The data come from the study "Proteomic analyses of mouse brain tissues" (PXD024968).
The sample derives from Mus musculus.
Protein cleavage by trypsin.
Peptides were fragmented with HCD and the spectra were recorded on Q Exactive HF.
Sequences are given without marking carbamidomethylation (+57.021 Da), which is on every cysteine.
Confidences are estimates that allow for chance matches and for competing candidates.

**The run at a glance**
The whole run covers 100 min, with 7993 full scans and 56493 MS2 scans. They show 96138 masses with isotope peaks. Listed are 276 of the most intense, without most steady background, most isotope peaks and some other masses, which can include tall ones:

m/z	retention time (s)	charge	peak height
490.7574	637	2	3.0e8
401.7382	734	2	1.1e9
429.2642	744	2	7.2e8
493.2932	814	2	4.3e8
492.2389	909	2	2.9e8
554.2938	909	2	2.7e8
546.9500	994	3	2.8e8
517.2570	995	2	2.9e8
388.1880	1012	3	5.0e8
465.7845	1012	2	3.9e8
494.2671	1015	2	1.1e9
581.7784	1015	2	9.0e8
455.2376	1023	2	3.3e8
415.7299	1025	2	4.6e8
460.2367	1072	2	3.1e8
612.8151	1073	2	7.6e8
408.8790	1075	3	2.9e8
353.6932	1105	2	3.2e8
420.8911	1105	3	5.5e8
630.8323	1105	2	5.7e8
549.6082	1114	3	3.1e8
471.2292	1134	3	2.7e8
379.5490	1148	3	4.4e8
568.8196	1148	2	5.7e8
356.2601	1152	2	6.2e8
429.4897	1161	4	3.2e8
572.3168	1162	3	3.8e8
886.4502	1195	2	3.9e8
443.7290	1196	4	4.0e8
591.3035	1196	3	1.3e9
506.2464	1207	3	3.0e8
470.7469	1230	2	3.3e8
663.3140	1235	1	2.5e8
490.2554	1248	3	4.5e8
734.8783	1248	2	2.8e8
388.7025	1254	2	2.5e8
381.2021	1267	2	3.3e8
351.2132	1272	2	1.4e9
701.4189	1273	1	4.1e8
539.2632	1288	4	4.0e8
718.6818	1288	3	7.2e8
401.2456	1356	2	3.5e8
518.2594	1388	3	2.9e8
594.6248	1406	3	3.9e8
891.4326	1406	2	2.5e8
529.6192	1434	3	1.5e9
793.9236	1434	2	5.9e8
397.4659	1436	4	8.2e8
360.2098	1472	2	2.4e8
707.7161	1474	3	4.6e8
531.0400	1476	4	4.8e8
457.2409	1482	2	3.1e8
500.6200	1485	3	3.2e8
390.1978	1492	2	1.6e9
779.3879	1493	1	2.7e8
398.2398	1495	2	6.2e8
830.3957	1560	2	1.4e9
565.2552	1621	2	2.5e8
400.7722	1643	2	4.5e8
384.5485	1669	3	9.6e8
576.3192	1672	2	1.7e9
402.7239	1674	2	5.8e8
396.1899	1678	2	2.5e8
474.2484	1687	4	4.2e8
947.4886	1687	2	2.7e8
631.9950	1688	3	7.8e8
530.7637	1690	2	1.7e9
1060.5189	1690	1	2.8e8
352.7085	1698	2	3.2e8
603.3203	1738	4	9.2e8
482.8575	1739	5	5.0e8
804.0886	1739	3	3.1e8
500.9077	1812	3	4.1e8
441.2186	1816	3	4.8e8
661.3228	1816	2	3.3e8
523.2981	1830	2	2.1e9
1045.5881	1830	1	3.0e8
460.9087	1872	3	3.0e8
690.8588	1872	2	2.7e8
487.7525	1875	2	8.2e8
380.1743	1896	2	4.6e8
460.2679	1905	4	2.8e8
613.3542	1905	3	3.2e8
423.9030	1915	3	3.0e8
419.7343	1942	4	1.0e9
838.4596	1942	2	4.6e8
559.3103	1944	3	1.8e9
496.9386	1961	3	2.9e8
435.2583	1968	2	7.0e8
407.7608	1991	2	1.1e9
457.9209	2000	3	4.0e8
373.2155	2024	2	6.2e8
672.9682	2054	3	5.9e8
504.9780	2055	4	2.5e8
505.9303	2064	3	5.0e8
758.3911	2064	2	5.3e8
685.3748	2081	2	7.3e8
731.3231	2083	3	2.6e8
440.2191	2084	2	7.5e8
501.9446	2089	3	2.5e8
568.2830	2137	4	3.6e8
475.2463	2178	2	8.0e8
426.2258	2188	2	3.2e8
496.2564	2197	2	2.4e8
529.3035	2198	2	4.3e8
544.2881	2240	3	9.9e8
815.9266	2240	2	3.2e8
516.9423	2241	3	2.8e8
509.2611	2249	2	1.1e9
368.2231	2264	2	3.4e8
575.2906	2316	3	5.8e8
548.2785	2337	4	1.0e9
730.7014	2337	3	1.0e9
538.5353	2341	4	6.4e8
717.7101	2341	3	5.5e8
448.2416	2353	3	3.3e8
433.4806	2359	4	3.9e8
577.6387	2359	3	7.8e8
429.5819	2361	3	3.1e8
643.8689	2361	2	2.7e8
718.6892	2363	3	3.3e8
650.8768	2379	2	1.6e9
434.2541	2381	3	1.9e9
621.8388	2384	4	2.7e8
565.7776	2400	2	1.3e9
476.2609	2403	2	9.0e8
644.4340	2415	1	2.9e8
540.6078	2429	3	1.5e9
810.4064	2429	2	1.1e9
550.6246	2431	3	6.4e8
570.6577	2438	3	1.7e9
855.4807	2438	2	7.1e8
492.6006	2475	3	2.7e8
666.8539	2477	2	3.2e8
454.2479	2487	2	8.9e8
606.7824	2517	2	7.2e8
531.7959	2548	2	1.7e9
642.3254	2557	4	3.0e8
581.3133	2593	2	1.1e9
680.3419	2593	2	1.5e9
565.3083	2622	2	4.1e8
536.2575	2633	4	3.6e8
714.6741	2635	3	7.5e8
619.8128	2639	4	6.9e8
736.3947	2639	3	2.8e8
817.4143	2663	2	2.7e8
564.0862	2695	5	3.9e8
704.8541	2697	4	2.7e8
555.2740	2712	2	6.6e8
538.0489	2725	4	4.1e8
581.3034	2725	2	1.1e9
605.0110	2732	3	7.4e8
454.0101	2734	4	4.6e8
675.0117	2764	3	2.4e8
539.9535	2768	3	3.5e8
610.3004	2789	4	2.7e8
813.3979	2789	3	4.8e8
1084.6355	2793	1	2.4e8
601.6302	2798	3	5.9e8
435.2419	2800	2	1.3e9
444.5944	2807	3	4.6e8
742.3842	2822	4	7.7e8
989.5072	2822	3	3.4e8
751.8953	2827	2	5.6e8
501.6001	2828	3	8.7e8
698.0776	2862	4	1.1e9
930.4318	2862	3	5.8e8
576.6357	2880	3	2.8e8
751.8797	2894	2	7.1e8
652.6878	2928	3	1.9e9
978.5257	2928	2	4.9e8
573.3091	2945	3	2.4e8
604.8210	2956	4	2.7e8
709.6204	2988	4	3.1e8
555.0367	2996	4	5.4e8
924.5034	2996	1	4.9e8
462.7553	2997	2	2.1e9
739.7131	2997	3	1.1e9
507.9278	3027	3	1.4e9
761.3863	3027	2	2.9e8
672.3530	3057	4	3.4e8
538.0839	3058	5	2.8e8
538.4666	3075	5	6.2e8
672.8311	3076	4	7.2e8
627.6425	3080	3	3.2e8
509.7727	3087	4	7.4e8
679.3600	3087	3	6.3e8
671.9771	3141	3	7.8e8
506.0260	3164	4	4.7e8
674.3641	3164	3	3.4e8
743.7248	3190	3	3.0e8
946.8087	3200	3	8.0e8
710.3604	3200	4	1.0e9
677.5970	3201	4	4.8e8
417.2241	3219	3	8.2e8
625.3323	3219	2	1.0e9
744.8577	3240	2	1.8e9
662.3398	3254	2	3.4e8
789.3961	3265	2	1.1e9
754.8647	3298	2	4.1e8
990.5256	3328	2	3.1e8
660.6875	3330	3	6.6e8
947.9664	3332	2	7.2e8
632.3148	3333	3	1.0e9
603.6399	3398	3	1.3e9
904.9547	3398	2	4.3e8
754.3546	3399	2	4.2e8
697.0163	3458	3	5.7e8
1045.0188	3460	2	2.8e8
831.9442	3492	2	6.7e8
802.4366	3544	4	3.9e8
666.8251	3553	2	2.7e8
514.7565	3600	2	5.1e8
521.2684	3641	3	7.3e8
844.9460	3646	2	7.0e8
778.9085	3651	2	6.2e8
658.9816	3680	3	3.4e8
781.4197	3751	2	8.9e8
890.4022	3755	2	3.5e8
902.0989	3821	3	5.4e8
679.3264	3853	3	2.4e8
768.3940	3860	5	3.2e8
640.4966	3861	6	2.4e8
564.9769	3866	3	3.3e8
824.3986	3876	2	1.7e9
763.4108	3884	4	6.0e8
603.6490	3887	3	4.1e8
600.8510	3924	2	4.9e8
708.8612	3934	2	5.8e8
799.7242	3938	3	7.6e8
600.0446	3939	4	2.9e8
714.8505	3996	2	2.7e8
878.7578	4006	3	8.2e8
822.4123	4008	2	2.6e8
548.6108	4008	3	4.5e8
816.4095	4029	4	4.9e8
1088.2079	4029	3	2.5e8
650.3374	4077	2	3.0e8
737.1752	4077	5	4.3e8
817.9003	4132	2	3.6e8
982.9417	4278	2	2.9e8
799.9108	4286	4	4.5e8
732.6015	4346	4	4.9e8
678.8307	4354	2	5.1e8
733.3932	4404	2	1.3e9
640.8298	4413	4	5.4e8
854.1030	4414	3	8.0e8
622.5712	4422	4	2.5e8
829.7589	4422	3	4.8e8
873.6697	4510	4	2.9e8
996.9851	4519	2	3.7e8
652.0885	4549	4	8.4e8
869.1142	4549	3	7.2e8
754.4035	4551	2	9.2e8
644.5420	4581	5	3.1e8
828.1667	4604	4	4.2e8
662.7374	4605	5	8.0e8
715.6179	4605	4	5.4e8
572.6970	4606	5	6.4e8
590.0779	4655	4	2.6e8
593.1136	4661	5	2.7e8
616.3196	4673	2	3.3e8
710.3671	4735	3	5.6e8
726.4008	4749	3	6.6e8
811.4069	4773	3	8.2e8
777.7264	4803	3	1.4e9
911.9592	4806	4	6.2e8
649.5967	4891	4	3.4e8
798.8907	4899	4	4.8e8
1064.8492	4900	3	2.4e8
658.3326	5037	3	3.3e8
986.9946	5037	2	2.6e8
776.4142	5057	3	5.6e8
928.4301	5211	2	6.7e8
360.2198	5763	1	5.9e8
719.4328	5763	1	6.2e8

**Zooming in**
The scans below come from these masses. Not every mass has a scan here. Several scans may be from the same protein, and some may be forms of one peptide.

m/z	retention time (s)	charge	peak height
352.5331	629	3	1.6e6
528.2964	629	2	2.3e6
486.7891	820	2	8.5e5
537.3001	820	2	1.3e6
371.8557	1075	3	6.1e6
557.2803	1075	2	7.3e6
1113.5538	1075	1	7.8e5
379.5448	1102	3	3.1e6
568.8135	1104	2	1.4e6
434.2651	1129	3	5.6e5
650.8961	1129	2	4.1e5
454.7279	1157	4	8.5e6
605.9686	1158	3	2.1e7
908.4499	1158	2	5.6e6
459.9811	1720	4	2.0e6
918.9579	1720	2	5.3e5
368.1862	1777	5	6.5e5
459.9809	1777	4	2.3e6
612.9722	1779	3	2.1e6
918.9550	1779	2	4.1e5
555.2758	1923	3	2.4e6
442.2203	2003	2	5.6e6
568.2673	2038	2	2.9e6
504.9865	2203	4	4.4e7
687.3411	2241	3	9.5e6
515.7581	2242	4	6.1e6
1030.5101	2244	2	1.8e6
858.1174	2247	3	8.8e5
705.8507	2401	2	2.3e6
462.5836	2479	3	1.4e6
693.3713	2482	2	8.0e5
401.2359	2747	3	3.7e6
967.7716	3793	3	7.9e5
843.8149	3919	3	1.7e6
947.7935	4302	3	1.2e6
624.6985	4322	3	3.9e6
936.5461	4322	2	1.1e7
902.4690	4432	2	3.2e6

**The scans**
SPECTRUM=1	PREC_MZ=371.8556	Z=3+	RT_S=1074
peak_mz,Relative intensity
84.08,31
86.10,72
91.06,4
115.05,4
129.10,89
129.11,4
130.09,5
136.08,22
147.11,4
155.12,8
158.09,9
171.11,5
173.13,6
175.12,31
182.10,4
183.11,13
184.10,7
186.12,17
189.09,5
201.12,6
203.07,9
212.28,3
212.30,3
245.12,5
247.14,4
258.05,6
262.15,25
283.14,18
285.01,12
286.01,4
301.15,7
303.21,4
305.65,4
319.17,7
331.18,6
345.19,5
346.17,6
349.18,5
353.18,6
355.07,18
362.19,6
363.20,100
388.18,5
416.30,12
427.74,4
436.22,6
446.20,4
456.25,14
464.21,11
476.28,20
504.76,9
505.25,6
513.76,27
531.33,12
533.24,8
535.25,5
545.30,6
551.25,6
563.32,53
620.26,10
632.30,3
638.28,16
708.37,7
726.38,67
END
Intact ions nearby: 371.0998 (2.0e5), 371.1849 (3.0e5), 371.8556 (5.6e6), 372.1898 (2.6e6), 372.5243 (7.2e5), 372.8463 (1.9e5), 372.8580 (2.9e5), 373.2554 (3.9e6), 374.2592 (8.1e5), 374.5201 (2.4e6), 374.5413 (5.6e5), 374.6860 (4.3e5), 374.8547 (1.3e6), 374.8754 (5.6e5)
Potential peptides: {"SN(+0.98)GKYSITSR": "99%"}
Peak identities: 175.12 is y1 +R, 262.15 is y2 +S, 363.20 is y3 +T, 182.10 is y3++, 476.28 is y4 +I, 563.32 is y5 +S, 726.38 is y6 +Y, 427.74 is y7++ +K, 456.25 is y8++ +G, 513.76 is y9++ +N(+0.98), 203.07 is b2 +SN(+0.98), 388.18 is b4 +GK, 551.25 is b5 +Y, 638.28 is b6 +S, 158.09 is y1-NH3, 245.12 is y2-NH3, 345.19 is y3-H2O, 346.17 is y3-NH3, 545.30 is y5-H2O, 708.37 is y6-H2O, 504.76 is y9-H2O++, 505.25 is y9-NH3++, 533.24 is b5-H2O, 620.26 is b6-H2O, 173.13 is internal-SI-CO, 183.11 is internal-SI-H2O, 186.12 is internal-GK, 189.09 is internal-TS, 201.12 is internal-SI, 301.15 is internal-N(+0.98)GK, 349.18 is internal-GKY, 436.22 is internal-GKYS, 464.21 is internal-N(+0.98)GKY, 84.08 is Imm-K-NH3, 86.10 is Imm-L/I, 129.11 is Imm-R, 136.08 is Imm-Y

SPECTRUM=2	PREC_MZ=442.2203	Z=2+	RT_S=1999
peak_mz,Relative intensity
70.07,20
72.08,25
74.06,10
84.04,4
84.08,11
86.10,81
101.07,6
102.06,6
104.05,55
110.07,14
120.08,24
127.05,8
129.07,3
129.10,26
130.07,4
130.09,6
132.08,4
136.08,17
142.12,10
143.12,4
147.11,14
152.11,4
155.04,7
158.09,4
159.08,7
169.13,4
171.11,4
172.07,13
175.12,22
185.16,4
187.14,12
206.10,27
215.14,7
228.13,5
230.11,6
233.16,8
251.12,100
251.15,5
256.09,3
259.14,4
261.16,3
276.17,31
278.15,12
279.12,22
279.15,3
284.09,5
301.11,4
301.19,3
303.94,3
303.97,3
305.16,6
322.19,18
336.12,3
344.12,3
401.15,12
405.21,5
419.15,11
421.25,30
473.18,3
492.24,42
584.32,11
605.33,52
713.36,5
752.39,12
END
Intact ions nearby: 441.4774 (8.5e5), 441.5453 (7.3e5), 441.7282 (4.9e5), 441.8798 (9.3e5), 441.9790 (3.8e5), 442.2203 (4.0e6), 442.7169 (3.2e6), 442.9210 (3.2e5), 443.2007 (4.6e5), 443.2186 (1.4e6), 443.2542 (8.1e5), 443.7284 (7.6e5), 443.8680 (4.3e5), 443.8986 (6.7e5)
Potential peptides: {"MFISETR": "99%"}
Peak identities: 175.12 is y1 +R, 276.17 is y2 +T, 405.21 is y3 +E, 492.24 is y4 +S, 605.33 is y5 +I, 752.39 is y6 +F, 279.12 is b2 +MF, 158.09 is y1-NH3, 259.14 is y2-NH3, 251.12 is a2, 233.16 is internal-FI-CO, 261.16 is internal-FI, 74.06 is Imm-T, 84.04 is Imm-E-H2O, 86.10 is Imm-L/I, 102.06 is Imm-E, 104.05 is Imm-M, 120.08 is Imm-F
Probable second peptide in the scan: GNEYVFR (2+), giving 172.07 is b2, 301.11 is b3, 322.19 is y2, 421.25 is y3, 584.32 is y4, 713.36 is y5

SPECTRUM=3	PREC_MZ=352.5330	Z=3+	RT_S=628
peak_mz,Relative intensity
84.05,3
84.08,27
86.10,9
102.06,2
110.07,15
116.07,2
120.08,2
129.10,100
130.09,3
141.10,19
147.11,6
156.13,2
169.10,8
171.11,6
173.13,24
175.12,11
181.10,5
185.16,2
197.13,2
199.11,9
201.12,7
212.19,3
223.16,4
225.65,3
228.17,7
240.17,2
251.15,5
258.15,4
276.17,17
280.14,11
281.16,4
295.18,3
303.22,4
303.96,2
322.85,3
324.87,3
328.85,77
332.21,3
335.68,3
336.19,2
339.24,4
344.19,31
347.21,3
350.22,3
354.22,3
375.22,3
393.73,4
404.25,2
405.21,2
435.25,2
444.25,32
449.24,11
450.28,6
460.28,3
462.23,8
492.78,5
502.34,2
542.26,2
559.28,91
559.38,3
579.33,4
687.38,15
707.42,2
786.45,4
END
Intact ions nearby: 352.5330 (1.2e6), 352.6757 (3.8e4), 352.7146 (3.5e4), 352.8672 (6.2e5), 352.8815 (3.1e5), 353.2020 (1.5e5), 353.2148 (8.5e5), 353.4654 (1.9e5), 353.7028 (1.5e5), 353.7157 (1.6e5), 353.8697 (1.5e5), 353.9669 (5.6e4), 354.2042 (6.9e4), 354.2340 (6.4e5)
Potential peptides: {"APTVKPGETR": "99%"}
Peak identities: 175.12 is y1 +R, 276.17 is y2 +T, 405.21 is y3 +E, 462.23 is y4 +G, 559.28 is y5 +P, 280.14 is y5++, 687.38 is y6 +K, 344.19 is y6++, 786.45 is y7 +V, 393.73 is y7++, 444.25 is y8++ +T, 492.78 is y9++ +P, 328.85 is y9+++, 169.10 is b2 +AP, 542.26 is y5-NH3, 335.68 is y6-NH3++, 435.25 is y8-H2O++, 141.10 is a2, 84.05 is Imm-E-H2O, 84.08 is Imm-K-NH3, 102.06 is Imm-E
Probable second peptide in the scan: HIVKEFKR (3+), giving 251.15 is b2, 303.22 is y2, 350.22 is b3, 450.28 is y3, 579.33 is y4, 707.42 is y5

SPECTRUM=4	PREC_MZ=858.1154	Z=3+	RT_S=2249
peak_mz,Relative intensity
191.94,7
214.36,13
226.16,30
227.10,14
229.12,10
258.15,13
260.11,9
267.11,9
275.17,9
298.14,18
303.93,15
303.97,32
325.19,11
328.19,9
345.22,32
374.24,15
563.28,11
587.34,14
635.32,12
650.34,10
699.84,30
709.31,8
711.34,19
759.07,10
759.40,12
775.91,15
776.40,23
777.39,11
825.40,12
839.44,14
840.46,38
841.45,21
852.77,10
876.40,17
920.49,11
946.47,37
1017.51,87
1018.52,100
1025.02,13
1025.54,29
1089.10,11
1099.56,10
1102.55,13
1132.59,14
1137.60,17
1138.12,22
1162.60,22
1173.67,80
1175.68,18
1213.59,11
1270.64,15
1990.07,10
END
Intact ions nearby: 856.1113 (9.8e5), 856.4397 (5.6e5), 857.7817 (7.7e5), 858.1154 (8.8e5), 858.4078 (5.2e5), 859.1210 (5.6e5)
Potential peptides: {"APEPKPEFHVHEPGKLQFEVQK isolated at M+1": "90%"}
Peak identities: 275.17 is y2 +QK, 374.24 is y3 +V, 650.34 is y5 +FE, 1173.67 is y10, 587.34 is y10++, 1025.02 is y17++, 1089.10 is y18++ +K, 1137.60 is y19++ +P, 298.14 is b3 +APE, 1132.59 is b10, 635.32 is b11++ +H, 699.84 is b12++ +E, 1099.56 is b19++, 258.15 is y2-NH3

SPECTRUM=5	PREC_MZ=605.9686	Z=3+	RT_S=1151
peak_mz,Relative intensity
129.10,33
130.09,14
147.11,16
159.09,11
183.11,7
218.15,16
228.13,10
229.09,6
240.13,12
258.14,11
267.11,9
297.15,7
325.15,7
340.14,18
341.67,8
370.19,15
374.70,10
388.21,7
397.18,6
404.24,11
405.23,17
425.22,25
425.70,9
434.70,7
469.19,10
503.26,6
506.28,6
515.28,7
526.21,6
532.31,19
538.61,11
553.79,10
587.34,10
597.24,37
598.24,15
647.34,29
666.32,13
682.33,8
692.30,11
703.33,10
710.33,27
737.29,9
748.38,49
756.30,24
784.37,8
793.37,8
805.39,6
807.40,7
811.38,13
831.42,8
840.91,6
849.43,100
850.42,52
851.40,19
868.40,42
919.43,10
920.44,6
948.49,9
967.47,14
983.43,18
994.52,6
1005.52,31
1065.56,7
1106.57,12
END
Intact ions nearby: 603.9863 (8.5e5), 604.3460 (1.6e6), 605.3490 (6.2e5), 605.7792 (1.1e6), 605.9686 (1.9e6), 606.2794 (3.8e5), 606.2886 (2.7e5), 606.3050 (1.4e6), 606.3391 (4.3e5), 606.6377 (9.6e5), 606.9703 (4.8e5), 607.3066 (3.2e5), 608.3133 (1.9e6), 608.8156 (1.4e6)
Potential peptides: {"MAHEGALTGVTTDQKEK": "99%"}
Peak identities: 147.11 is y1 +K, 532.31 is y4 +QKE, 647.34 is y5 +D, 748.38 is y6 +T, 374.70 is y6++, 849.43 is y7 +T, 425.22 is y7++, 948.49 is y8 +V, 1005.52 is y9 +G, 503.26 is y9++, 1106.57 is y10 +T, 553.79 is y10++, 807.40 is y15++, 538.61 is y15+++, 340.14 is b3 +MAH, 469.19 is b4 +E, 526.21 is b5 +G, 597.24 is b6 +A, 710.33 is b7 +L, 811.38 is b8 +T, 868.40 is b9 +G, 434.70 is b9++, 967.47 is b10 +V, 129.10 is y1-H2O, 130.09 is y1-NH3, 258.14 is y2-H2O, 515.28 is y4-NH3, 831.42 is y7-H2O, 793.37 is b8-H2O, 397.18 is b8-H2O++, 425.70 is b9-H2O++, 682.33 is a7, 267.11 is internal-HE

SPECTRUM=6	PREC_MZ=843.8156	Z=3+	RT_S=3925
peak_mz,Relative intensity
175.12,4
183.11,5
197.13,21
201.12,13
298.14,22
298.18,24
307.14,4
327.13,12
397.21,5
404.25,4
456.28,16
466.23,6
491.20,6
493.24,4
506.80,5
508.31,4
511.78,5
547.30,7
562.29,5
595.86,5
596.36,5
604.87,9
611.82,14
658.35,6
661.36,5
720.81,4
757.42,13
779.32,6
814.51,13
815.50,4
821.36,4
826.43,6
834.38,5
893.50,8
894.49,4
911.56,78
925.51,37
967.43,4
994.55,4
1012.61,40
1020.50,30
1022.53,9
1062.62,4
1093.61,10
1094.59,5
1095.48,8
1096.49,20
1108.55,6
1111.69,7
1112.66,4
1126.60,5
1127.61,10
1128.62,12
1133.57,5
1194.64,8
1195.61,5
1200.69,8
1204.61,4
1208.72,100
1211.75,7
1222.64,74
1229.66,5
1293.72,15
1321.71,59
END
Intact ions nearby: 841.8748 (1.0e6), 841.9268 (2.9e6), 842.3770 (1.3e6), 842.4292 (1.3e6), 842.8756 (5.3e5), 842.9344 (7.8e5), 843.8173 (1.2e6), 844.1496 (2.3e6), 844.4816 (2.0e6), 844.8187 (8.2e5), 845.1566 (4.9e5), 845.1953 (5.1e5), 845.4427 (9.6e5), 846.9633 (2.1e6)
Potential peptides: {"VTETARVPAPAEVPVTPPTLVSGLK": "99%"}
Peak identities: 404.25 is y4, 814.51 is y8, 911.56 is y9 +P, 456.28 is y9++, 1012.61 is y10 +T, 506.80 is y10++, 1111.69 is y11 +V, 1208.72 is y12 +P, 604.87 is y12++, 201.12 is b2 +VT, 658.35 is b6, 757.42 is b7 +V, 925.51 is b9 +PA, 511.78 is b10++ +P, 1093.61 is b11 +A, 547.30 is b11++, 1222.64 is b12 +E, 611.82 is b12++, 1321.71 is b13 +V, 661.36 is b13++, 595.86 is y12-H2O++, 596.36 is y12-NH3++, 183.11 is b2-H2O, 1204.61 is b12-H2O, 1194.64 is a12, 1293.72 is a13, 197.13 is internal-VP, 298.14 is internal-PAE, 298.18 is internal-PVT, 397.21 is internal-PAEV, 466.23 is internal-PAPAE, 508.31 is internal-PPTLV

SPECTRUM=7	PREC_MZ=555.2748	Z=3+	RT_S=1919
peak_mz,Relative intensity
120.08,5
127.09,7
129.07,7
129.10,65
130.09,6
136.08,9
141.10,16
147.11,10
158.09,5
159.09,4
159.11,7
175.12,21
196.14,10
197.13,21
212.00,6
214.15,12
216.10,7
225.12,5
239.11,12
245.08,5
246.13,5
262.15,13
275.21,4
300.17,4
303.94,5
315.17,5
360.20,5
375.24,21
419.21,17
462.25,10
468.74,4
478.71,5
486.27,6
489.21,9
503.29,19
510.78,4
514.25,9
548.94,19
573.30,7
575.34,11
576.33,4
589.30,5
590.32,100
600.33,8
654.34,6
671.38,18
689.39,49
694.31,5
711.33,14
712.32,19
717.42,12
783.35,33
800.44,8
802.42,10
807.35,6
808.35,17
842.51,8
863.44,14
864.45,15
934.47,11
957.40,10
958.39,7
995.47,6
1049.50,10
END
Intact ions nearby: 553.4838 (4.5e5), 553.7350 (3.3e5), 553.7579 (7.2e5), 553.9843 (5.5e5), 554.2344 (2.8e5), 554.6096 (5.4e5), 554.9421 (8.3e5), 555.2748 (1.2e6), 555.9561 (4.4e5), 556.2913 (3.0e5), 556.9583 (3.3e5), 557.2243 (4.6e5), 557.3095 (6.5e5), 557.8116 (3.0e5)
Potential peptides: {"THASDEGPYKLMVGR isolated at M+3": "70%"}
Peak identities: 175.12 is y1 +R, 462.25 is y4 +MVG, 575.34 is y5 +L, 510.78 is y9++, 239.11 is b2 +TH, 958.39 is b9, 158.09 is y1-NH3, 136.08 is Imm-Y

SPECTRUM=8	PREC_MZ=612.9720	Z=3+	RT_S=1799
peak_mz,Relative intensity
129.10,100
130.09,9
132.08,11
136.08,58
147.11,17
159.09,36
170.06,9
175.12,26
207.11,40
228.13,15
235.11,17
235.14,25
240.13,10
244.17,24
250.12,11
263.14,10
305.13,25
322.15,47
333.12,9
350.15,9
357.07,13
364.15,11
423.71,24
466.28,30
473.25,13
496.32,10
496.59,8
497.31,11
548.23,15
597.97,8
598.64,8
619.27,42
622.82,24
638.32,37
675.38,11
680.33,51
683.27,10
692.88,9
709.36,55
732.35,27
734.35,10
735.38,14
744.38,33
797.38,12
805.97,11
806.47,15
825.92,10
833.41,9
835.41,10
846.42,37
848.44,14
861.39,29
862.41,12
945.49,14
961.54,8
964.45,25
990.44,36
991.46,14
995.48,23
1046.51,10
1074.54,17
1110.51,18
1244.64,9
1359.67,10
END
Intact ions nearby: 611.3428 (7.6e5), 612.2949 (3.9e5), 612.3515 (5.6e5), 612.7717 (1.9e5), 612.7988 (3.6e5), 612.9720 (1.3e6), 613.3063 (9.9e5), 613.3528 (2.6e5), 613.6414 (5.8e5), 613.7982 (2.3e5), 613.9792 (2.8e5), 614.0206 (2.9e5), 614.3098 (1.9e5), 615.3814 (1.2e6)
Potential peptides: {"WYKDGIEVHAGDKYR": "99%"}
Peak identities: 175.12 is y1 +R, 466.28 is y3 +KY, 638.32 is y5 +GD, 709.36 is y6 +A, 846.42 is y7 +H, 423.71 is y7++, 945.49 is y8 +V, 473.25 is y8++, 1074.54 is y9 +E, 1244.64 is y11 +GI, 622.82 is y11++, 1359.67 is y12 +D, 680.33 is y12++, 744.38 is y13++ +K, 496.59 is y13+++, 825.92 is y14++ +Y, 350.15 is b2 +WY, 735.38 is y13-H2O++, 322.15 is a2, 136.08 is Imm-Y, 159.09 is Imm-W

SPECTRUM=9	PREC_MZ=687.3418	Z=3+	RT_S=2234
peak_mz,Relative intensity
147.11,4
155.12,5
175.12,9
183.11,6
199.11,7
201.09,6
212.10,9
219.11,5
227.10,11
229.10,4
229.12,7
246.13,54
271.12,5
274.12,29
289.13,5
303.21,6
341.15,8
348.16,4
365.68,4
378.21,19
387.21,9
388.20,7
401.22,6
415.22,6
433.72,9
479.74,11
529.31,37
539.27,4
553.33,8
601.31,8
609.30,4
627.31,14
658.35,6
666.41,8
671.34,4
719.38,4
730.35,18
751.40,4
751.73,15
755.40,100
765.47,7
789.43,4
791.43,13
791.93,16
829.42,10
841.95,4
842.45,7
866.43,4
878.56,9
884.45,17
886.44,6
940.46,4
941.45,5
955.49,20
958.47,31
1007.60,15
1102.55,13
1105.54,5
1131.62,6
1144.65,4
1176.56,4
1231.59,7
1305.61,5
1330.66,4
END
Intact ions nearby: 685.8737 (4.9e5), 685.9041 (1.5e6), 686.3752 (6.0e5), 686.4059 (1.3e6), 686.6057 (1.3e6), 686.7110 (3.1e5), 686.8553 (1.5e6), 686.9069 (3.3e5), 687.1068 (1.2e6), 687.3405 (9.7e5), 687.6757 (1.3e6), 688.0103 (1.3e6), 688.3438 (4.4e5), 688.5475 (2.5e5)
Potential peptides: {"CKVNVEVEFAEPEPERK": "99%"}
Peak identities: 147.11 is y1 +K, 303.21 is y2 +R, 529.31 is y4 +PE, 658.35 is y5 +E, 755.40 is y6 +P, 378.21 is y6++, 884.45 is y7 +E, 955.49 is y8 +A, 1102.55 is y9 +F, 1231.59 is y10 +E, 1330.66 is y11 +V, 886.44 is y15++, 289.13 is b2 +CK, 388.20 is b3 +V, 601.31 is b5 +NV, 730.35 is b6 +E, 365.68 is b6++, 829.42 is b7 +V, 415.22 is b7++, 958.47 is b8 +E, 479.74 is b8++, 1105.54 is b9 +F, 1176.56 is b10 +A, 1305.61 is b11 +E, 866.43 is y7-H2O, 433.72 is y7-H2O++, 271.12 is b2-H2O, 940.46 is b8-H2O, 941.45 is b8-NH3, 199.11 is internal-EP-CO, 201.09 is internal-AE, 219.11 is internal-FA, 227.10 is internal-EP, 348.16 is internal-EFA, 609.30 is internal-PEPER

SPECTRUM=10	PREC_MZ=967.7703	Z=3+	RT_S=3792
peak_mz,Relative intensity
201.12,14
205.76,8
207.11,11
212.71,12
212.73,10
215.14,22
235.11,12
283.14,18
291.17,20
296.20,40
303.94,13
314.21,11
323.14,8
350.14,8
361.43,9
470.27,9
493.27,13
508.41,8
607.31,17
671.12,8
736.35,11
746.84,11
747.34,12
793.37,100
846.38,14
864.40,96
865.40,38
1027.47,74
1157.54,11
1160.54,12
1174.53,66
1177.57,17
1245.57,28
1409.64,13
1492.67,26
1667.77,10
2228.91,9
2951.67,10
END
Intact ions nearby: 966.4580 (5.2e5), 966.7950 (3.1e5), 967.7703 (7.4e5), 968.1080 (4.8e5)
Potential peptides: {"LTVLNM(+15.99)MKDDEGEYAFYAGENTTSGK isolated at M+1": "50%", "LTVLNMM(+15.99)KDDEGEYAFYAGENTTSGK isolated at M+1": "50%"}
Peak identities (top candidate): 291.17 is y3 +SGK, 493.27 is y5 +TT, 607.31 is y6 +N, 736.35 is y7 +E, 793.37 is y8 +G, 864.40 is y9 +A, 1027.47 is y10 +Y, 1174.53 is y11 +F, 1245.57 is y12 +A, 215.14 is b2 +LT, 314.21 is b3 +V, 1177.57 is b10, 1492.67 is b13 +EGE, 746.84 is b13++, 846.38 is y9-H2O, 296.20 is b3-H2O, 1160.54 is b10-NH3, 201.12 is internal-TV, 207.11 is internal-YA-CO, 235.11 is internal-YA, 747.34 is b13++ iso1

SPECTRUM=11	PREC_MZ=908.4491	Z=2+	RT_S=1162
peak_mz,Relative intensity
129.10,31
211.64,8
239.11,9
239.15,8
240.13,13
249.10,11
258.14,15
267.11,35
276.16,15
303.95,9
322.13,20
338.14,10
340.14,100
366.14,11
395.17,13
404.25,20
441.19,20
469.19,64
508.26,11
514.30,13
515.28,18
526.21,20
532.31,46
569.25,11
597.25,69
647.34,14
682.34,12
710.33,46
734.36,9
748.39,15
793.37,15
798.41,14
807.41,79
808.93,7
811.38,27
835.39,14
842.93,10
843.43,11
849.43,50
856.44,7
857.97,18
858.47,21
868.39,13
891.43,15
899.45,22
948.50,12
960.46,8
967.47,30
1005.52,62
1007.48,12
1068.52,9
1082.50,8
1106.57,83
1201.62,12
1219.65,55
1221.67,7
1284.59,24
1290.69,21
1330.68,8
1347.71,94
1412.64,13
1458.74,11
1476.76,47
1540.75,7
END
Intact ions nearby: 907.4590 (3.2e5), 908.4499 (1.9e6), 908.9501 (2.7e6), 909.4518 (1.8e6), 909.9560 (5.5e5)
Same neutral mass as scan 5, in a different charge state and at about the same time. Shared peaks include scan 5's y4, y5, y6, y7, y8, y9, y10 and y15++.
Potential peptides: {"MAHEGALTGVTTDQKEK": "99%"}
Peak identities: 276.16 is y2 +EK, 404.25 is y3 +K, 532.31 is y4 +Q, 647.34 is y5 +D, 748.39 is y6 +T, 849.43 is y7 +T, 948.50 is y8 +V, 1005.52 is y9 +G, 1106.57 is y10 +T, 1219.65 is y11 +L, 1290.69 is y12 +A, 1347.71 is y13 +G, 1476.76 is y14 +E, 807.41 is y15++ +H, 842.93 is y16++ +A, 340.14 is b3 +MAH, 469.19 is b4 +E, 526.21 is b5 +G, 597.25 is b6 +A, 710.33 is b7 +L, 811.38 is b8 +T, 868.39 is b9 +G, 967.47 is b10 +V, 1068.52 is b11 +T, 1284.59 is b13 +TD, 1412.64 is b14 +Q, 1540.75 is b15 +K, 835.39 is b16++ +E, 129.10 is y1-H2O, 258.14 is y2-H2O, 514.30 is y4-H2O, 515.28 is y4-NH3, 1330.68 is y13-NH3, 1458.74 is y14-H2O, 798.41 is y15-H2O++, 322.13 is b3-H2O, 793.37 is b8-H2O, 441.19 is a4, 569.25 is a6, 682.34 is a7, 899.45 is p-H2O++, 239.11 is internal-HE-CO, 249.10 is internal-HE-H2O, 267.11 is internal-HE, 338.14 is internal-AHE, 395.17 is internal-AHEG, 843.43 is y16++ iso1

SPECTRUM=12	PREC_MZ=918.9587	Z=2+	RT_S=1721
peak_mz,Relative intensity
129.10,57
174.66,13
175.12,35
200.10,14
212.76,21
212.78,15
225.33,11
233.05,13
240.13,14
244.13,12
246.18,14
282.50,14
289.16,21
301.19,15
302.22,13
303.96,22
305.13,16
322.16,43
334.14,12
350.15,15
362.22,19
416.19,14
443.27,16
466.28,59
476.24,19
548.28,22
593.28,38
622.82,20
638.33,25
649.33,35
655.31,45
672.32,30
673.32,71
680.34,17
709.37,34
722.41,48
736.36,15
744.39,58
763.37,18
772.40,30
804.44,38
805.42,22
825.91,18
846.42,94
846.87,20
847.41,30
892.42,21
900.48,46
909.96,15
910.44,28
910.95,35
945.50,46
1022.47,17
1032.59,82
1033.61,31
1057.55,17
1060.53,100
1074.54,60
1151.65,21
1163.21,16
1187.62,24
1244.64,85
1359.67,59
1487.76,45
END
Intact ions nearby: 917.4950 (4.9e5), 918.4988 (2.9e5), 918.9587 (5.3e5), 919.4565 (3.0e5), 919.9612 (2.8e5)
Same neutral mass as scan 8, at another charge. Shared peaks include that scan's y8, y9, y11, y11++, y12, y12++, y13++ and y14++.
Potential peptides: {"WYKDGIEVHAGDKYR": "99%"}
Peak identities: 175.12 is y1 +R, 466.28 is y3 +KY, 638.33 is y5 +GD, 709.37 is y6 +A, 846.42 is y7 +H, 945.50 is y8 +V, 1074.54 is y9 +E, 1187.62 is y10 +I, 1244.64 is y11 +G, 622.82 is y11++, 1359.67 is y12 +D, 680.34 is y12++, 1487.76 is y13 +K, 744.39 is y13++, 825.91 is y14++ +Y, 350.15 is b2 +WY, 593.28 is b4 +KD, 763.37 is b6 +GI, 892.42 is b7 +E, 322.16 is a2, 909.96 is p-H2O++, 910.44 is p-NH3++, 244.13 is internal-KD, 910.95 is p-NH3++ iso1

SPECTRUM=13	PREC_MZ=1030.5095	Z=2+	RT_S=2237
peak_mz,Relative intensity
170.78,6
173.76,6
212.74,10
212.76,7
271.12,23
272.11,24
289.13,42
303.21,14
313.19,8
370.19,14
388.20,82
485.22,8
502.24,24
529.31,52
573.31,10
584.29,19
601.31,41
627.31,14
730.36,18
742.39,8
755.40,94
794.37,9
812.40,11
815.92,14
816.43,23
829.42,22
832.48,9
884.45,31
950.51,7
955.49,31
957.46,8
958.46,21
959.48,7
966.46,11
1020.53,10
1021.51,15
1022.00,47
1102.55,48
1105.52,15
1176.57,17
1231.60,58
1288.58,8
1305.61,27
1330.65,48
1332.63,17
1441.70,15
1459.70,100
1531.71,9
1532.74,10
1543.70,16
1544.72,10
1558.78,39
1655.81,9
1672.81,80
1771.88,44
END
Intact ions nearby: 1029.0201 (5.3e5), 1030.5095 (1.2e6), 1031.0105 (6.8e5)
The same neutral mass as scan 9, at another charge and at about the same time. Shared peaks include scan 9's y2, y4, y6, y7, y8, y9, y10 and y11.
Potential peptides: {"CKVNVEVEFAEPEPERK": "99%"}
Peak identities: 303.21 is y2 +RK, 529.31 is y4 +PE, 755.40 is y6 +PE, 884.45 is y7 +E, 955.49 is y8 +A, 1102.55 is y9 +F, 1231.60 is y10 +E, 1330.65 is y11 +V, 1459.70 is y12 +E, 1558.78 is y13 +V, 1672.81 is y14 +N, 1771.88 is y15 +V, 950.51 is y16++ +K, 289.13 is b2 +CK, 388.20 is b3 +V, 502.24 is b4 +N, 601.31 is b5 +V, 730.36 is b6 +E, 829.42 is b7 +V, 958.46 is b8 +E, 1105.52 is b9 +F, 1176.57 is b10 +A, 1305.61 is b11 +E, 1531.71 is b13 +PE, 957.46 is b16++ +PER, 1441.70 is y12-H2O, 1655.81 is y14-NH3, 271.12 is b2-H2O, 272.11 is b2-NH3, 370.19 is b3-H2O, 485.22 is b4-NH3, 584.29 is b5-NH3, 812.40 is b7-NH3, 1288.58 is b11-NH3, 1021.51 is p-H2O++, 1022.00 is p-NH3++, 313.19 is internal-VNV

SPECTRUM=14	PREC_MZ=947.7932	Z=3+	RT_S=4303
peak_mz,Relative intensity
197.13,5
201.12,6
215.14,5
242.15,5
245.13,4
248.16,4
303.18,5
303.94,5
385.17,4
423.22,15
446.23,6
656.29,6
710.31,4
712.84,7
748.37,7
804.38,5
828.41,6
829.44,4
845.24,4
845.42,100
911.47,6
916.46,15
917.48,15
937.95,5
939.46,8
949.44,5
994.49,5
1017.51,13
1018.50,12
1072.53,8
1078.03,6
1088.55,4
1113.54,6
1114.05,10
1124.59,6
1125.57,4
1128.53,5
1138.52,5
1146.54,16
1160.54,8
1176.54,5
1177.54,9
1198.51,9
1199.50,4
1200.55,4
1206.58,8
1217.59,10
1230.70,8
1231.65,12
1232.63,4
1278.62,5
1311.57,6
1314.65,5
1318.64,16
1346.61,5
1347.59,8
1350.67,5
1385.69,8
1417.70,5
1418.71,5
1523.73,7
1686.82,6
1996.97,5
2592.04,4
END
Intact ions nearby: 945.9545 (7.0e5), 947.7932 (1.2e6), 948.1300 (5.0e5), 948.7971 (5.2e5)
Potential peptides: {"ATNGSGQATSTAELLVTAETAPPNFSQR with a sodium ion in place of a proton (+21.982 Da) (unlocalised)": "90%"}
Peak identities: 303.18 is y2 +QR, 748.37 is y6, 845.42 is y7 +P, 423.22 is y7++, 916.46 is y8 +A, 1017.51 is y9 +T, 1146.54 is y10 +E, 1217.59 is y11 +A, 1318.64 is y12 +T, 1417.70 is y13 +V, 1078.03 is y20++, 1113.54 is y21++ +A, 1385.69 is y27++, 1198.51 is b13, 1311.57 is b14 +L, 1523.73 is b16 +LV, 828.41 is y7-NH3, 1128.53 is y10-H2O, 1200.55 is y11-NH3, 1018.50 is y19-H2O++, 201.12 is internal-VT, 917.48 is y8 iso1, 1114.05 is y21++ iso1, 1418.71 is y13 iso1

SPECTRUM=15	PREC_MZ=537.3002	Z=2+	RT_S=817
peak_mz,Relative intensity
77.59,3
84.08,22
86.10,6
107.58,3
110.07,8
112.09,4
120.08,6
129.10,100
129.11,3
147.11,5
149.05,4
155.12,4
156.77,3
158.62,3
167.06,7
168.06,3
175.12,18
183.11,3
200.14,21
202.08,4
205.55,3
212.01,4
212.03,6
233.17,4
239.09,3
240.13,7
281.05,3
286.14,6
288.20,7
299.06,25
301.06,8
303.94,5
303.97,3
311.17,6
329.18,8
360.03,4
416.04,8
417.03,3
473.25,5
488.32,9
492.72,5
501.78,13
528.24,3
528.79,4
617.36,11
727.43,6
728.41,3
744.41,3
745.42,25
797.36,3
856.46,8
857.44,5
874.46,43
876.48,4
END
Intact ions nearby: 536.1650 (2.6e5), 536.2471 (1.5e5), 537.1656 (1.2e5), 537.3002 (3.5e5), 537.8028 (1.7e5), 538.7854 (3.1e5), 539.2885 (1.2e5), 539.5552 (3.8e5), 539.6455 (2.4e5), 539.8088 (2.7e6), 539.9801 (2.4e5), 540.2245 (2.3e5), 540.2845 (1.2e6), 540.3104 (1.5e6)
Potential peptides: {"AKEQETVLR": "99%"}
Peak identities: 175.12 is y1 +R, 288.20 is y2 +L, 488.32 is y4 +TV, 617.36 is y5 +E, 745.42 is y6 +Q, 874.46 is y7 +E, 501.78 is y8++ +K, 200.14 is b2 +AK, 329.18 is b3 +E, 856.46 is y7-H2O, 857.44 is y7-NH3, 183.11 is b2-NH3, 311.17 is b3-H2O, 528.79 is p-NH3++, 84.08 is Imm-K-NH3, 86.10 is Imm-L/I, 112.09 is Imm-R-NH3, 129.11 is Imm-R

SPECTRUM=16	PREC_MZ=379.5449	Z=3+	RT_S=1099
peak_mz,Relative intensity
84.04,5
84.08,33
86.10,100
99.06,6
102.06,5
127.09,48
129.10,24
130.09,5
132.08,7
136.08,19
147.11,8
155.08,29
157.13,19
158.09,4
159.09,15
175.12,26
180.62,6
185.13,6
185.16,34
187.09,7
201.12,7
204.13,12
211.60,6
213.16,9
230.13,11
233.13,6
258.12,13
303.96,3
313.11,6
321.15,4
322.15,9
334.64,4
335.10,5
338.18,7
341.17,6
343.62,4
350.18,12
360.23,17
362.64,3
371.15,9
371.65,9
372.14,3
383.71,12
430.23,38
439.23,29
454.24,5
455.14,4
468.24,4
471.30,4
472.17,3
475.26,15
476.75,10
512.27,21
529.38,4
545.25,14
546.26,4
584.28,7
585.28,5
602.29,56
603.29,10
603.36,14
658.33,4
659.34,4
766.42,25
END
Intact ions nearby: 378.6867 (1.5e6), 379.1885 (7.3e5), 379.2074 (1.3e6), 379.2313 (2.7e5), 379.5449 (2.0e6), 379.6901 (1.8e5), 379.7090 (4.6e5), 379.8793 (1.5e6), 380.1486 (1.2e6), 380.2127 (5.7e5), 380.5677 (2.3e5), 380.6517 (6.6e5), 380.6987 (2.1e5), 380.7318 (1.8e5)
Potential peptides: {"IAWYKDGKR": "99%"}
Peak identities: 175.12 is y1 +R, 360.23 is y3 +GK, 180.62 is y3++, 475.26 is y4 +D, 603.36 is y5 +K, 766.42 is y6 +Y, 383.71 is y6++, 476.75 is y7++ +W, 512.27 is y8++ +A, 185.13 is b2 +IA, 158.09 is y1-NH3, 468.24 is y7-NH3++, 157.13 is a2, 84.08 is Imm-K-NH3, 86.10 is Imm-L/I, 136.08 is Imm-Y, 159.09 is Imm-W

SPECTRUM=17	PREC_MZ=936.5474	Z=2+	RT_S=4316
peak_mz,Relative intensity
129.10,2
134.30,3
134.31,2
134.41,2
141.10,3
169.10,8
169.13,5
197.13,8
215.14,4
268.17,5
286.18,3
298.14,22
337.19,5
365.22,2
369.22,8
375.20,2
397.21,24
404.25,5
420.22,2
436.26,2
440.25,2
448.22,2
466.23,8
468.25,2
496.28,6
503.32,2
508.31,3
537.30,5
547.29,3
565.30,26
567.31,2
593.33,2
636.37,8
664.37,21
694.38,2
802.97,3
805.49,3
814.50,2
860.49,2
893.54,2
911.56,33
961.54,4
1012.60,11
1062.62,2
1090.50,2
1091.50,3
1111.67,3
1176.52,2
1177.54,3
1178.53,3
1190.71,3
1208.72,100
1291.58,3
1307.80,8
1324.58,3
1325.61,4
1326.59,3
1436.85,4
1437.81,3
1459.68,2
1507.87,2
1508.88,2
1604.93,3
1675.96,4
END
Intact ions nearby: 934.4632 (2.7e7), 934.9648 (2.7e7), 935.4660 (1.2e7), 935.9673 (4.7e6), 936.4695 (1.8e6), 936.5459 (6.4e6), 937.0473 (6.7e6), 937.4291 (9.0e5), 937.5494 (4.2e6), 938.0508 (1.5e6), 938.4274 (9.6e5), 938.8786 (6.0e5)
Against scan 6, this peptide measures about 657.34 Da lighter. Recurring here: scan 6's y4, y8, y9, y10, y11 and y12. Shifted by that mass: that scan's b9 to 268.17 (b3 here), b11 to 436.26 (b5 here), b12 to 565.30 (b6 here), b13 to 664.37 (b7 here).
Potential peptides: {"VPAPAEVPVTPPTLVSGLK": "99%"}
Peak identities: 404.25 is y4, 503.32 is y5 +V, 814.50 is y8 +PTL, 911.56 is y9 +P, 1012.60 is y10 +T, 1111.67 is y11 +V, 1208.72 is y12 +P, 1307.80 is y13 +V, 1436.85 is y14 +E, 1507.87 is y15 +A, 1604.93 is y16 +P, 802.97 is y16++, 1675.96 is y17 +A, 197.13 is b2 +VP, 268.17 is b3 +A, 365.22 is b4 +P, 436.26 is b5 +A, 565.30 is b6 +E, 664.37 is b7 +V, 860.49 is b9 +PV, 961.54 is b10 +T, 129.10 is y1-H2O, 893.54 is y9-H2O, 1190.71 is y12-H2O, 547.29 is b6-H2O, 169.13 is a2, 537.30 is a6, 636.37 is a7, 141.10 is internal-PA-CO, 169.10 is internal-PA, 215.14 is internal-TL, 298.14 is internal-PAE, 337.19 is internal-PAPA, 397.21 is internal-PAEV, 466.23 is internal-PAPAE, 508.31 is internal-PPTLV, 593.33 is internal-PAEVPV, 1508.88 is y15 iso1

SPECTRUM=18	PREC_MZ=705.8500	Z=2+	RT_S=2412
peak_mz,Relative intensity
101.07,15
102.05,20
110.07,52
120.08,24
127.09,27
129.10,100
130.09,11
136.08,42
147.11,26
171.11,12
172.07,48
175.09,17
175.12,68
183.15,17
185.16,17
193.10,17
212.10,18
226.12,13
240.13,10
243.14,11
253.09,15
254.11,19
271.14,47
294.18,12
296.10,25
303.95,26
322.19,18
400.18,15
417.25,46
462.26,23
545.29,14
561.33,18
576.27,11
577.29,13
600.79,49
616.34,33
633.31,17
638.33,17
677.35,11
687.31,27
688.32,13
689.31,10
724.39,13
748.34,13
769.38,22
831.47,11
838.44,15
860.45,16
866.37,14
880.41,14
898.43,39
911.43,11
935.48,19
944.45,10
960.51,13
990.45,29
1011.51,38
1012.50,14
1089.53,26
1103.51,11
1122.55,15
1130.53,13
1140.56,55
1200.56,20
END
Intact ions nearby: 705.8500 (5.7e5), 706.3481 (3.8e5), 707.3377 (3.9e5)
Potential peptides: {"NGVEIEMSEKFK": "99%"}
Peak identities: 147.11 is y1 +K, 294.18 is y2 +F, 769.38 is y6, 898.43 is y7 +E, 1011.51 is y8 +I, 1140.56 is y9 +E, 172.07 is b2 +NG, 271.14 is b3 +V, 400.18 is b4 +E, 129.10 is y1-H2O, 130.09 is y1-NH3, 880.41 is y7-H2O, 1122.55 is y9-H2O, 254.11 is b3-NH3, 102.05 is Imm-E, 120.08 is Imm-F

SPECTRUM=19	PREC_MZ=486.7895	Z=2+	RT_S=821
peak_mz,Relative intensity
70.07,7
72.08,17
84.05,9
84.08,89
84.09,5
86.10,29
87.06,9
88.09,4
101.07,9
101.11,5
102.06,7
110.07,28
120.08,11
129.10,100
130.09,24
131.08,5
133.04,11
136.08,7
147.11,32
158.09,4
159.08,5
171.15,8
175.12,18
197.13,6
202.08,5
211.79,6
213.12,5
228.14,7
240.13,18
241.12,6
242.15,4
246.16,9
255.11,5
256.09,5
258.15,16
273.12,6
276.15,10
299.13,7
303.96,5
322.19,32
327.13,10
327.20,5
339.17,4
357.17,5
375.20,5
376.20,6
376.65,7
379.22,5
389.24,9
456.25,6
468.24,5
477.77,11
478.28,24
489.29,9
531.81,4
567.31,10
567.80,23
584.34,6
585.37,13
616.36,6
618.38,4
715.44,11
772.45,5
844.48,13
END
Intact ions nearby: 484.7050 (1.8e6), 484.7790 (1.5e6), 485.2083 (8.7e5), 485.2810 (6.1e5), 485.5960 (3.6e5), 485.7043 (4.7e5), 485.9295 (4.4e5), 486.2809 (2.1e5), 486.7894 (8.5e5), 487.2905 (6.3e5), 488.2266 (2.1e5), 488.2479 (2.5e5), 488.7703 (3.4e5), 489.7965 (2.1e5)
Potential peptides: {"KEVQVIEK": "99%"}
Peak identities: 147.11 is y1 +K, 276.15 is y2 +E, 389.24 is y3 +I, 616.36 is y5 +QV, 715.44 is y6 +V, 844.48 is y7 +E, 258.15 is b2 +KE, 584.34 is b5 +VQV, 129.10 is y1-H2O, 130.09 is y1-NH3, 240.13 is b2-H2O, 241.12 is b2-NH3, 468.24 is b4-NH3, 101.11 is a1, 478.28 is p-NH3++, 327.20 is internal-VQV, 456.25 is internal-EVQV, 72.08 is Imm-V, 84.05 is Imm-E-H2O, 84.08 is Imm-K-NH3, 86.10 is Imm-L/I, 101.07 is Imm-Q, 102.06 is Imm-E

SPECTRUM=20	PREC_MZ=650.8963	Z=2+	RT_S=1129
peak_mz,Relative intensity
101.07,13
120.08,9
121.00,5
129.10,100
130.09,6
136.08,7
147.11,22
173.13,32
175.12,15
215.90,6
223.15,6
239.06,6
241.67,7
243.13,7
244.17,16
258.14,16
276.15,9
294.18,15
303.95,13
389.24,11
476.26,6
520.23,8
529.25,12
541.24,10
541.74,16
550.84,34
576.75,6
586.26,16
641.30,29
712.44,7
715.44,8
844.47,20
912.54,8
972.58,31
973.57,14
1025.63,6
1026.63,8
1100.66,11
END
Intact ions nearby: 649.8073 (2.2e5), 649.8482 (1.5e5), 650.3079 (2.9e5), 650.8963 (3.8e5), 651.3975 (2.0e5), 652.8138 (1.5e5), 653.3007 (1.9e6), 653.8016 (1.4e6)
Compared with scan 19, the neutral mass is about 328.21 Da heavier. Shared peaks include scan 19's y1, y2, y3, y6 and y7. Moved by the same mass: that scan's b5 to 912.54 (b8 here).
Potential peptides: {"SIKKEVQVIEK": "99%"}
Peak identities: 147.11 is y1 +K, 276.15 is y2 +E, 389.24 is y3 +I, 715.44 is y6 +VQV, 844.47 is y7 +E, 972.58 is y8 +K, 1100.66 is y9 +K, 550.84 is y9++, 912.54 is b8, 1025.63 is b9 +I, 129.10 is y1-H2O, 130.09 is y1-NH3, 258.14 is y2-H2O, 173.13 is a2, 101.07 is Imm-Q

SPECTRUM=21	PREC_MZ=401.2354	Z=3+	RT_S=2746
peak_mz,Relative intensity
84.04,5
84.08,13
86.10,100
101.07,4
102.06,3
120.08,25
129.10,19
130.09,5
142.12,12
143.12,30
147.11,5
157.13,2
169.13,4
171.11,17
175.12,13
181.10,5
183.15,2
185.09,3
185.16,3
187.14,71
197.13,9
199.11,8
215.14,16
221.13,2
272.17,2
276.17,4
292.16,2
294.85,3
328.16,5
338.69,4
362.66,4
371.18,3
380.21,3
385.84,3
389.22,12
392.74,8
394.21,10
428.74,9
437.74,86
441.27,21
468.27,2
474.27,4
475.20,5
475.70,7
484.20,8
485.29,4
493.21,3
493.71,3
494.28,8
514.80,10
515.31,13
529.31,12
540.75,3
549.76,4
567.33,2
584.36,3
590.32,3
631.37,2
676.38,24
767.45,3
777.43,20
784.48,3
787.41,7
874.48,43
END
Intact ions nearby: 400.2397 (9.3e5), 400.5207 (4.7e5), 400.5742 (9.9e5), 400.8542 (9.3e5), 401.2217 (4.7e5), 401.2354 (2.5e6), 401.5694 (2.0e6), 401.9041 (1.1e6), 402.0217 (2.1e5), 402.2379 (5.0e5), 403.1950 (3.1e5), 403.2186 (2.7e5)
Potential peptides: {"ITIPTFKPER": "99%"}
Peak identities: 175.12 is y1 +R, 529.31 is y4 +KPE, 676.38 is y5 +F, 338.69 is y5++, 777.43 is y6 +T, 389.22 is y6++, 874.48 is y7 +P, 437.74 is y7++, 292.16 is y7+++, 494.28 is y8++ +I, 215.14 is b2 +IT, 380.21 is y6-H2O++, 428.74 is y7-H2O++, 197.13 is b2-H2O, 187.14 is a2, 171.11 is internal-PT-CO, 181.10 is internal-PT-H2O, 199.11 is internal-PT, 276.17 is internal-FK, 474.27 is internal-PTFK, 84.04 is Imm-E-H2O, 84.08 is Imm-K-NH3, 86.10 is Imm-L/I, 102.06 is Imm-E, 120.08 is Imm-F

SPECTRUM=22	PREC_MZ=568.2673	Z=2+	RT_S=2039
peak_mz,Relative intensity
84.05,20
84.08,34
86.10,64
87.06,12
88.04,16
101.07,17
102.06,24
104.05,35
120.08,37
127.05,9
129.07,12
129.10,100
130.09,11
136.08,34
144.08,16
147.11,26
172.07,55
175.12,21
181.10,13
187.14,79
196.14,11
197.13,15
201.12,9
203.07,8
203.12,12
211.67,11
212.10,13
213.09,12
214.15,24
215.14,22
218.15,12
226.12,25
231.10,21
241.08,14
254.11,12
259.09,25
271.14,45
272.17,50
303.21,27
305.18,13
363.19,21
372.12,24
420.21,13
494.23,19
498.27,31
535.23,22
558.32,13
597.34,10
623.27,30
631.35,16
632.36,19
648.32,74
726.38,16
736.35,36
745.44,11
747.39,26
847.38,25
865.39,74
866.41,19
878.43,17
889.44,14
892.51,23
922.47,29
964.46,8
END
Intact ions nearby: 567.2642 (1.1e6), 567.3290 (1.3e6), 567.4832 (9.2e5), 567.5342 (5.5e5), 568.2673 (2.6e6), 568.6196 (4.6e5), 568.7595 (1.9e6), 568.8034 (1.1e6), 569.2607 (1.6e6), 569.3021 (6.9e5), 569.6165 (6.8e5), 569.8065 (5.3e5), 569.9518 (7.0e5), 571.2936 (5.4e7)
Against scan 18, the neutral mass is about 275.17 Da lighter. The peaks in common include scan 18's b2, b3 and y1. Moved by the same mass: scan 18's y7 to 623.27 (y5 here), y8 to 736.35 (y6 here), y9 to 865.39 (y7 here).
Potential peptides: {"NGVEIEMSEK": "99%"}
Peak identities: 147.11 is y1 +K, 363.19 is y3 +SE, 494.23 is y4 +M, 623.27 is y5 +E, 736.35 is y6 +I, 865.39 is y7 +E, 964.46 is y8 +V, 172.07 is b2 +NG, 271.14 is b3 +V, 129.10 is y1-H2O, 130.09 is y1-NH3, 847.38 is y7-H2O, 254.11 is b3-NH3, 87.06 is a1, 144.08 is a2, 84.05 is Imm-E-H2O, 84.08 is Imm-K-NH3, 86.10 is Imm-L/I, 102.06 is Imm-E, 104.05 is Imm-M
Probable second peptide in the scan: EEMVLDDSAK (2+), giving 218.15 is y2, 259.09 is b2, 305.18 is y3, 420.21 is y4, 535.23 is y5, 648.32 is y6, 878.43 is y8

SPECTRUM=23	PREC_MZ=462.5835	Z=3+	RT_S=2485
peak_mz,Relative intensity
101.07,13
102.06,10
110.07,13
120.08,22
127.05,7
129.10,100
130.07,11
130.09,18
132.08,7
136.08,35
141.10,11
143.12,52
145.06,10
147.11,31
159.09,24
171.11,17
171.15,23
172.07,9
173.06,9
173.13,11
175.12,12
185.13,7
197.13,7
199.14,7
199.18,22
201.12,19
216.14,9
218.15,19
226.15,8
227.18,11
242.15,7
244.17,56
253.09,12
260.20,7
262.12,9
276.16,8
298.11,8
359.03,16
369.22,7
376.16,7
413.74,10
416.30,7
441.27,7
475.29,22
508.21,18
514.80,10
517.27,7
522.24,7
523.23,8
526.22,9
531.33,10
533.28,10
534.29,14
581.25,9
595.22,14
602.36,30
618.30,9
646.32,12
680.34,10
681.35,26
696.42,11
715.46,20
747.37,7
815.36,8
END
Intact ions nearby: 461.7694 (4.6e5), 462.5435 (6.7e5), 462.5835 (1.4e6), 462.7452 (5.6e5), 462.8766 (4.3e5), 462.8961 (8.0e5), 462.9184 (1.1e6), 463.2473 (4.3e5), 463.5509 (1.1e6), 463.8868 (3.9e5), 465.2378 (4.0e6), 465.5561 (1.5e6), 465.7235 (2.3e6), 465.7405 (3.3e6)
Potential peptides: {"DGQELQIADRIK": "99%"}
Peak identities: 147.11 is y1 +K, 260.20 is y2 +I, 416.30 is y3 +R, 531.33 is y4 +D, 602.36 is y5 +A, 173.06 is b2 +DG, 129.10 is y1-H2O, 130.09 is y1-NH3, 413.74 is y7-NH3++, 145.06 is a2, 101.07 is Imm-Q, 102.06 is Imm-E

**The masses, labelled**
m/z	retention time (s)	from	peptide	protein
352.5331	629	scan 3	APTVKPGETR	Ttn
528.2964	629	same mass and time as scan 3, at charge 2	APTVKPGETR	Ttn
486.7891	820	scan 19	KEVQVIEK	Ttn
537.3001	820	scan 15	AKEQETVLR	Ttn
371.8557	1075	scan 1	SN(+0.98)GKYSITSR	Ttn
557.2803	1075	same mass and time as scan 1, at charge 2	SN(+0.98)GKYSITSR	Ttn
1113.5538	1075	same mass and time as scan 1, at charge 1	SN(+0.98)GKYSITSR	Ttn
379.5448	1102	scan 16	IAWYKDGKR	Ttn
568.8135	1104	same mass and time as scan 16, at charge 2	IAWYKDGKR	Ttn
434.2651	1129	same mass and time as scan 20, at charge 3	SIKKEVQVIEK	Ttn
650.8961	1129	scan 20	SIKKEVQVIEK	Ttn
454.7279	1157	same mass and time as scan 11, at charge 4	MAHEGALTGVTTDQKEK	Ttn
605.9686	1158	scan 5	MAHEGALTGVTTDQKEK	Ttn
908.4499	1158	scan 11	MAHEGALTGVTTDQKEK	Ttn
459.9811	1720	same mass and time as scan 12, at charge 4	WYKDGIEVHAGDKYR	Ttn
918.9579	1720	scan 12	WYKDGIEVHAGDKYR	Ttn
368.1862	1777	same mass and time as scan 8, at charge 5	WYKDGIEVHAGDKYR	Ttn
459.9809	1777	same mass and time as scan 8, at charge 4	WYKDGIEVHAGDKYR	Ttn
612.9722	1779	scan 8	WYKDGIEVHAGDKYR	Ttn
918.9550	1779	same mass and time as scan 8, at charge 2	WYKDGIEVHAGDKYR	Ttn
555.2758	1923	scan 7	THASDEGPYKLMVGR isolated at M+3 (uncertain)	Ttn, if the peptide is right
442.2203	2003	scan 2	MFISETR	Ttn
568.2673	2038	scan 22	NGVEIEMSEK	Ttn
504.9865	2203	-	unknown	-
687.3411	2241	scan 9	CKVNVEVEFAEPEPERK	Ttn
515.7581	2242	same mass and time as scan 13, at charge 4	CKVNVEVEFAEPEPERK	Ttn
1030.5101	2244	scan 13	CKVNVEVEFAEPEPERK	Ttn
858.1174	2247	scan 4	APEPKPEFHVHEPGKLQFEVQK isolated at M+1	Ttn
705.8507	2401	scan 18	NGVEIEMSEKFK	Ttn
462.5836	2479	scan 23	DGQELQIADRIK	Ttn
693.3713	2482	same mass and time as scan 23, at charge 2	DGQELQIADRIK	Ttn
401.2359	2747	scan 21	ITIPTFKPER	Ttn
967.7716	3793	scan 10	LTVLNM(+15.99)MKDDEGEYAFYAGENTTSGK isolated at M+1 (site uncertain)	Ttn
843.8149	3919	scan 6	VTETARVPAPAEVPVTPPTLVSGLK	Ttn
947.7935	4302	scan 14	ATNGSGQATSTAELLVTAETAPPNFSQR and a sodium ion in place of a proton (+21.982 Da), position not fixed by the fragments	Ttn
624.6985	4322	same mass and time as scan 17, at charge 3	VPAPAEVPVTPPTLVSGLK	Ttn
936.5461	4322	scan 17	VPAPAEVPVTPPTLVSGLK	Ttn
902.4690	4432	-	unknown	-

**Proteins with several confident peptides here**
- Scans 1, 2, 3, 4, 5, 6, 8, 9, 10, 11, 12, 13, 14, 15, 16, 17, 18, 19, 20, 21, 22 and 23: 19 peptides of Titin (Ttn, A2ASS6). These scans cover residues 82-109, 667-675, 862-871, 929-953, 1324-1332, 1649-1665, 1828-1844, 1948-1969, 2065-2074, 2213-2227, 2314-2323, 2595-2620, 2923-2934, 3099-3110, 3157-3167 and 3211-3217 of its 35213 residues. Scan 7 may belong here too.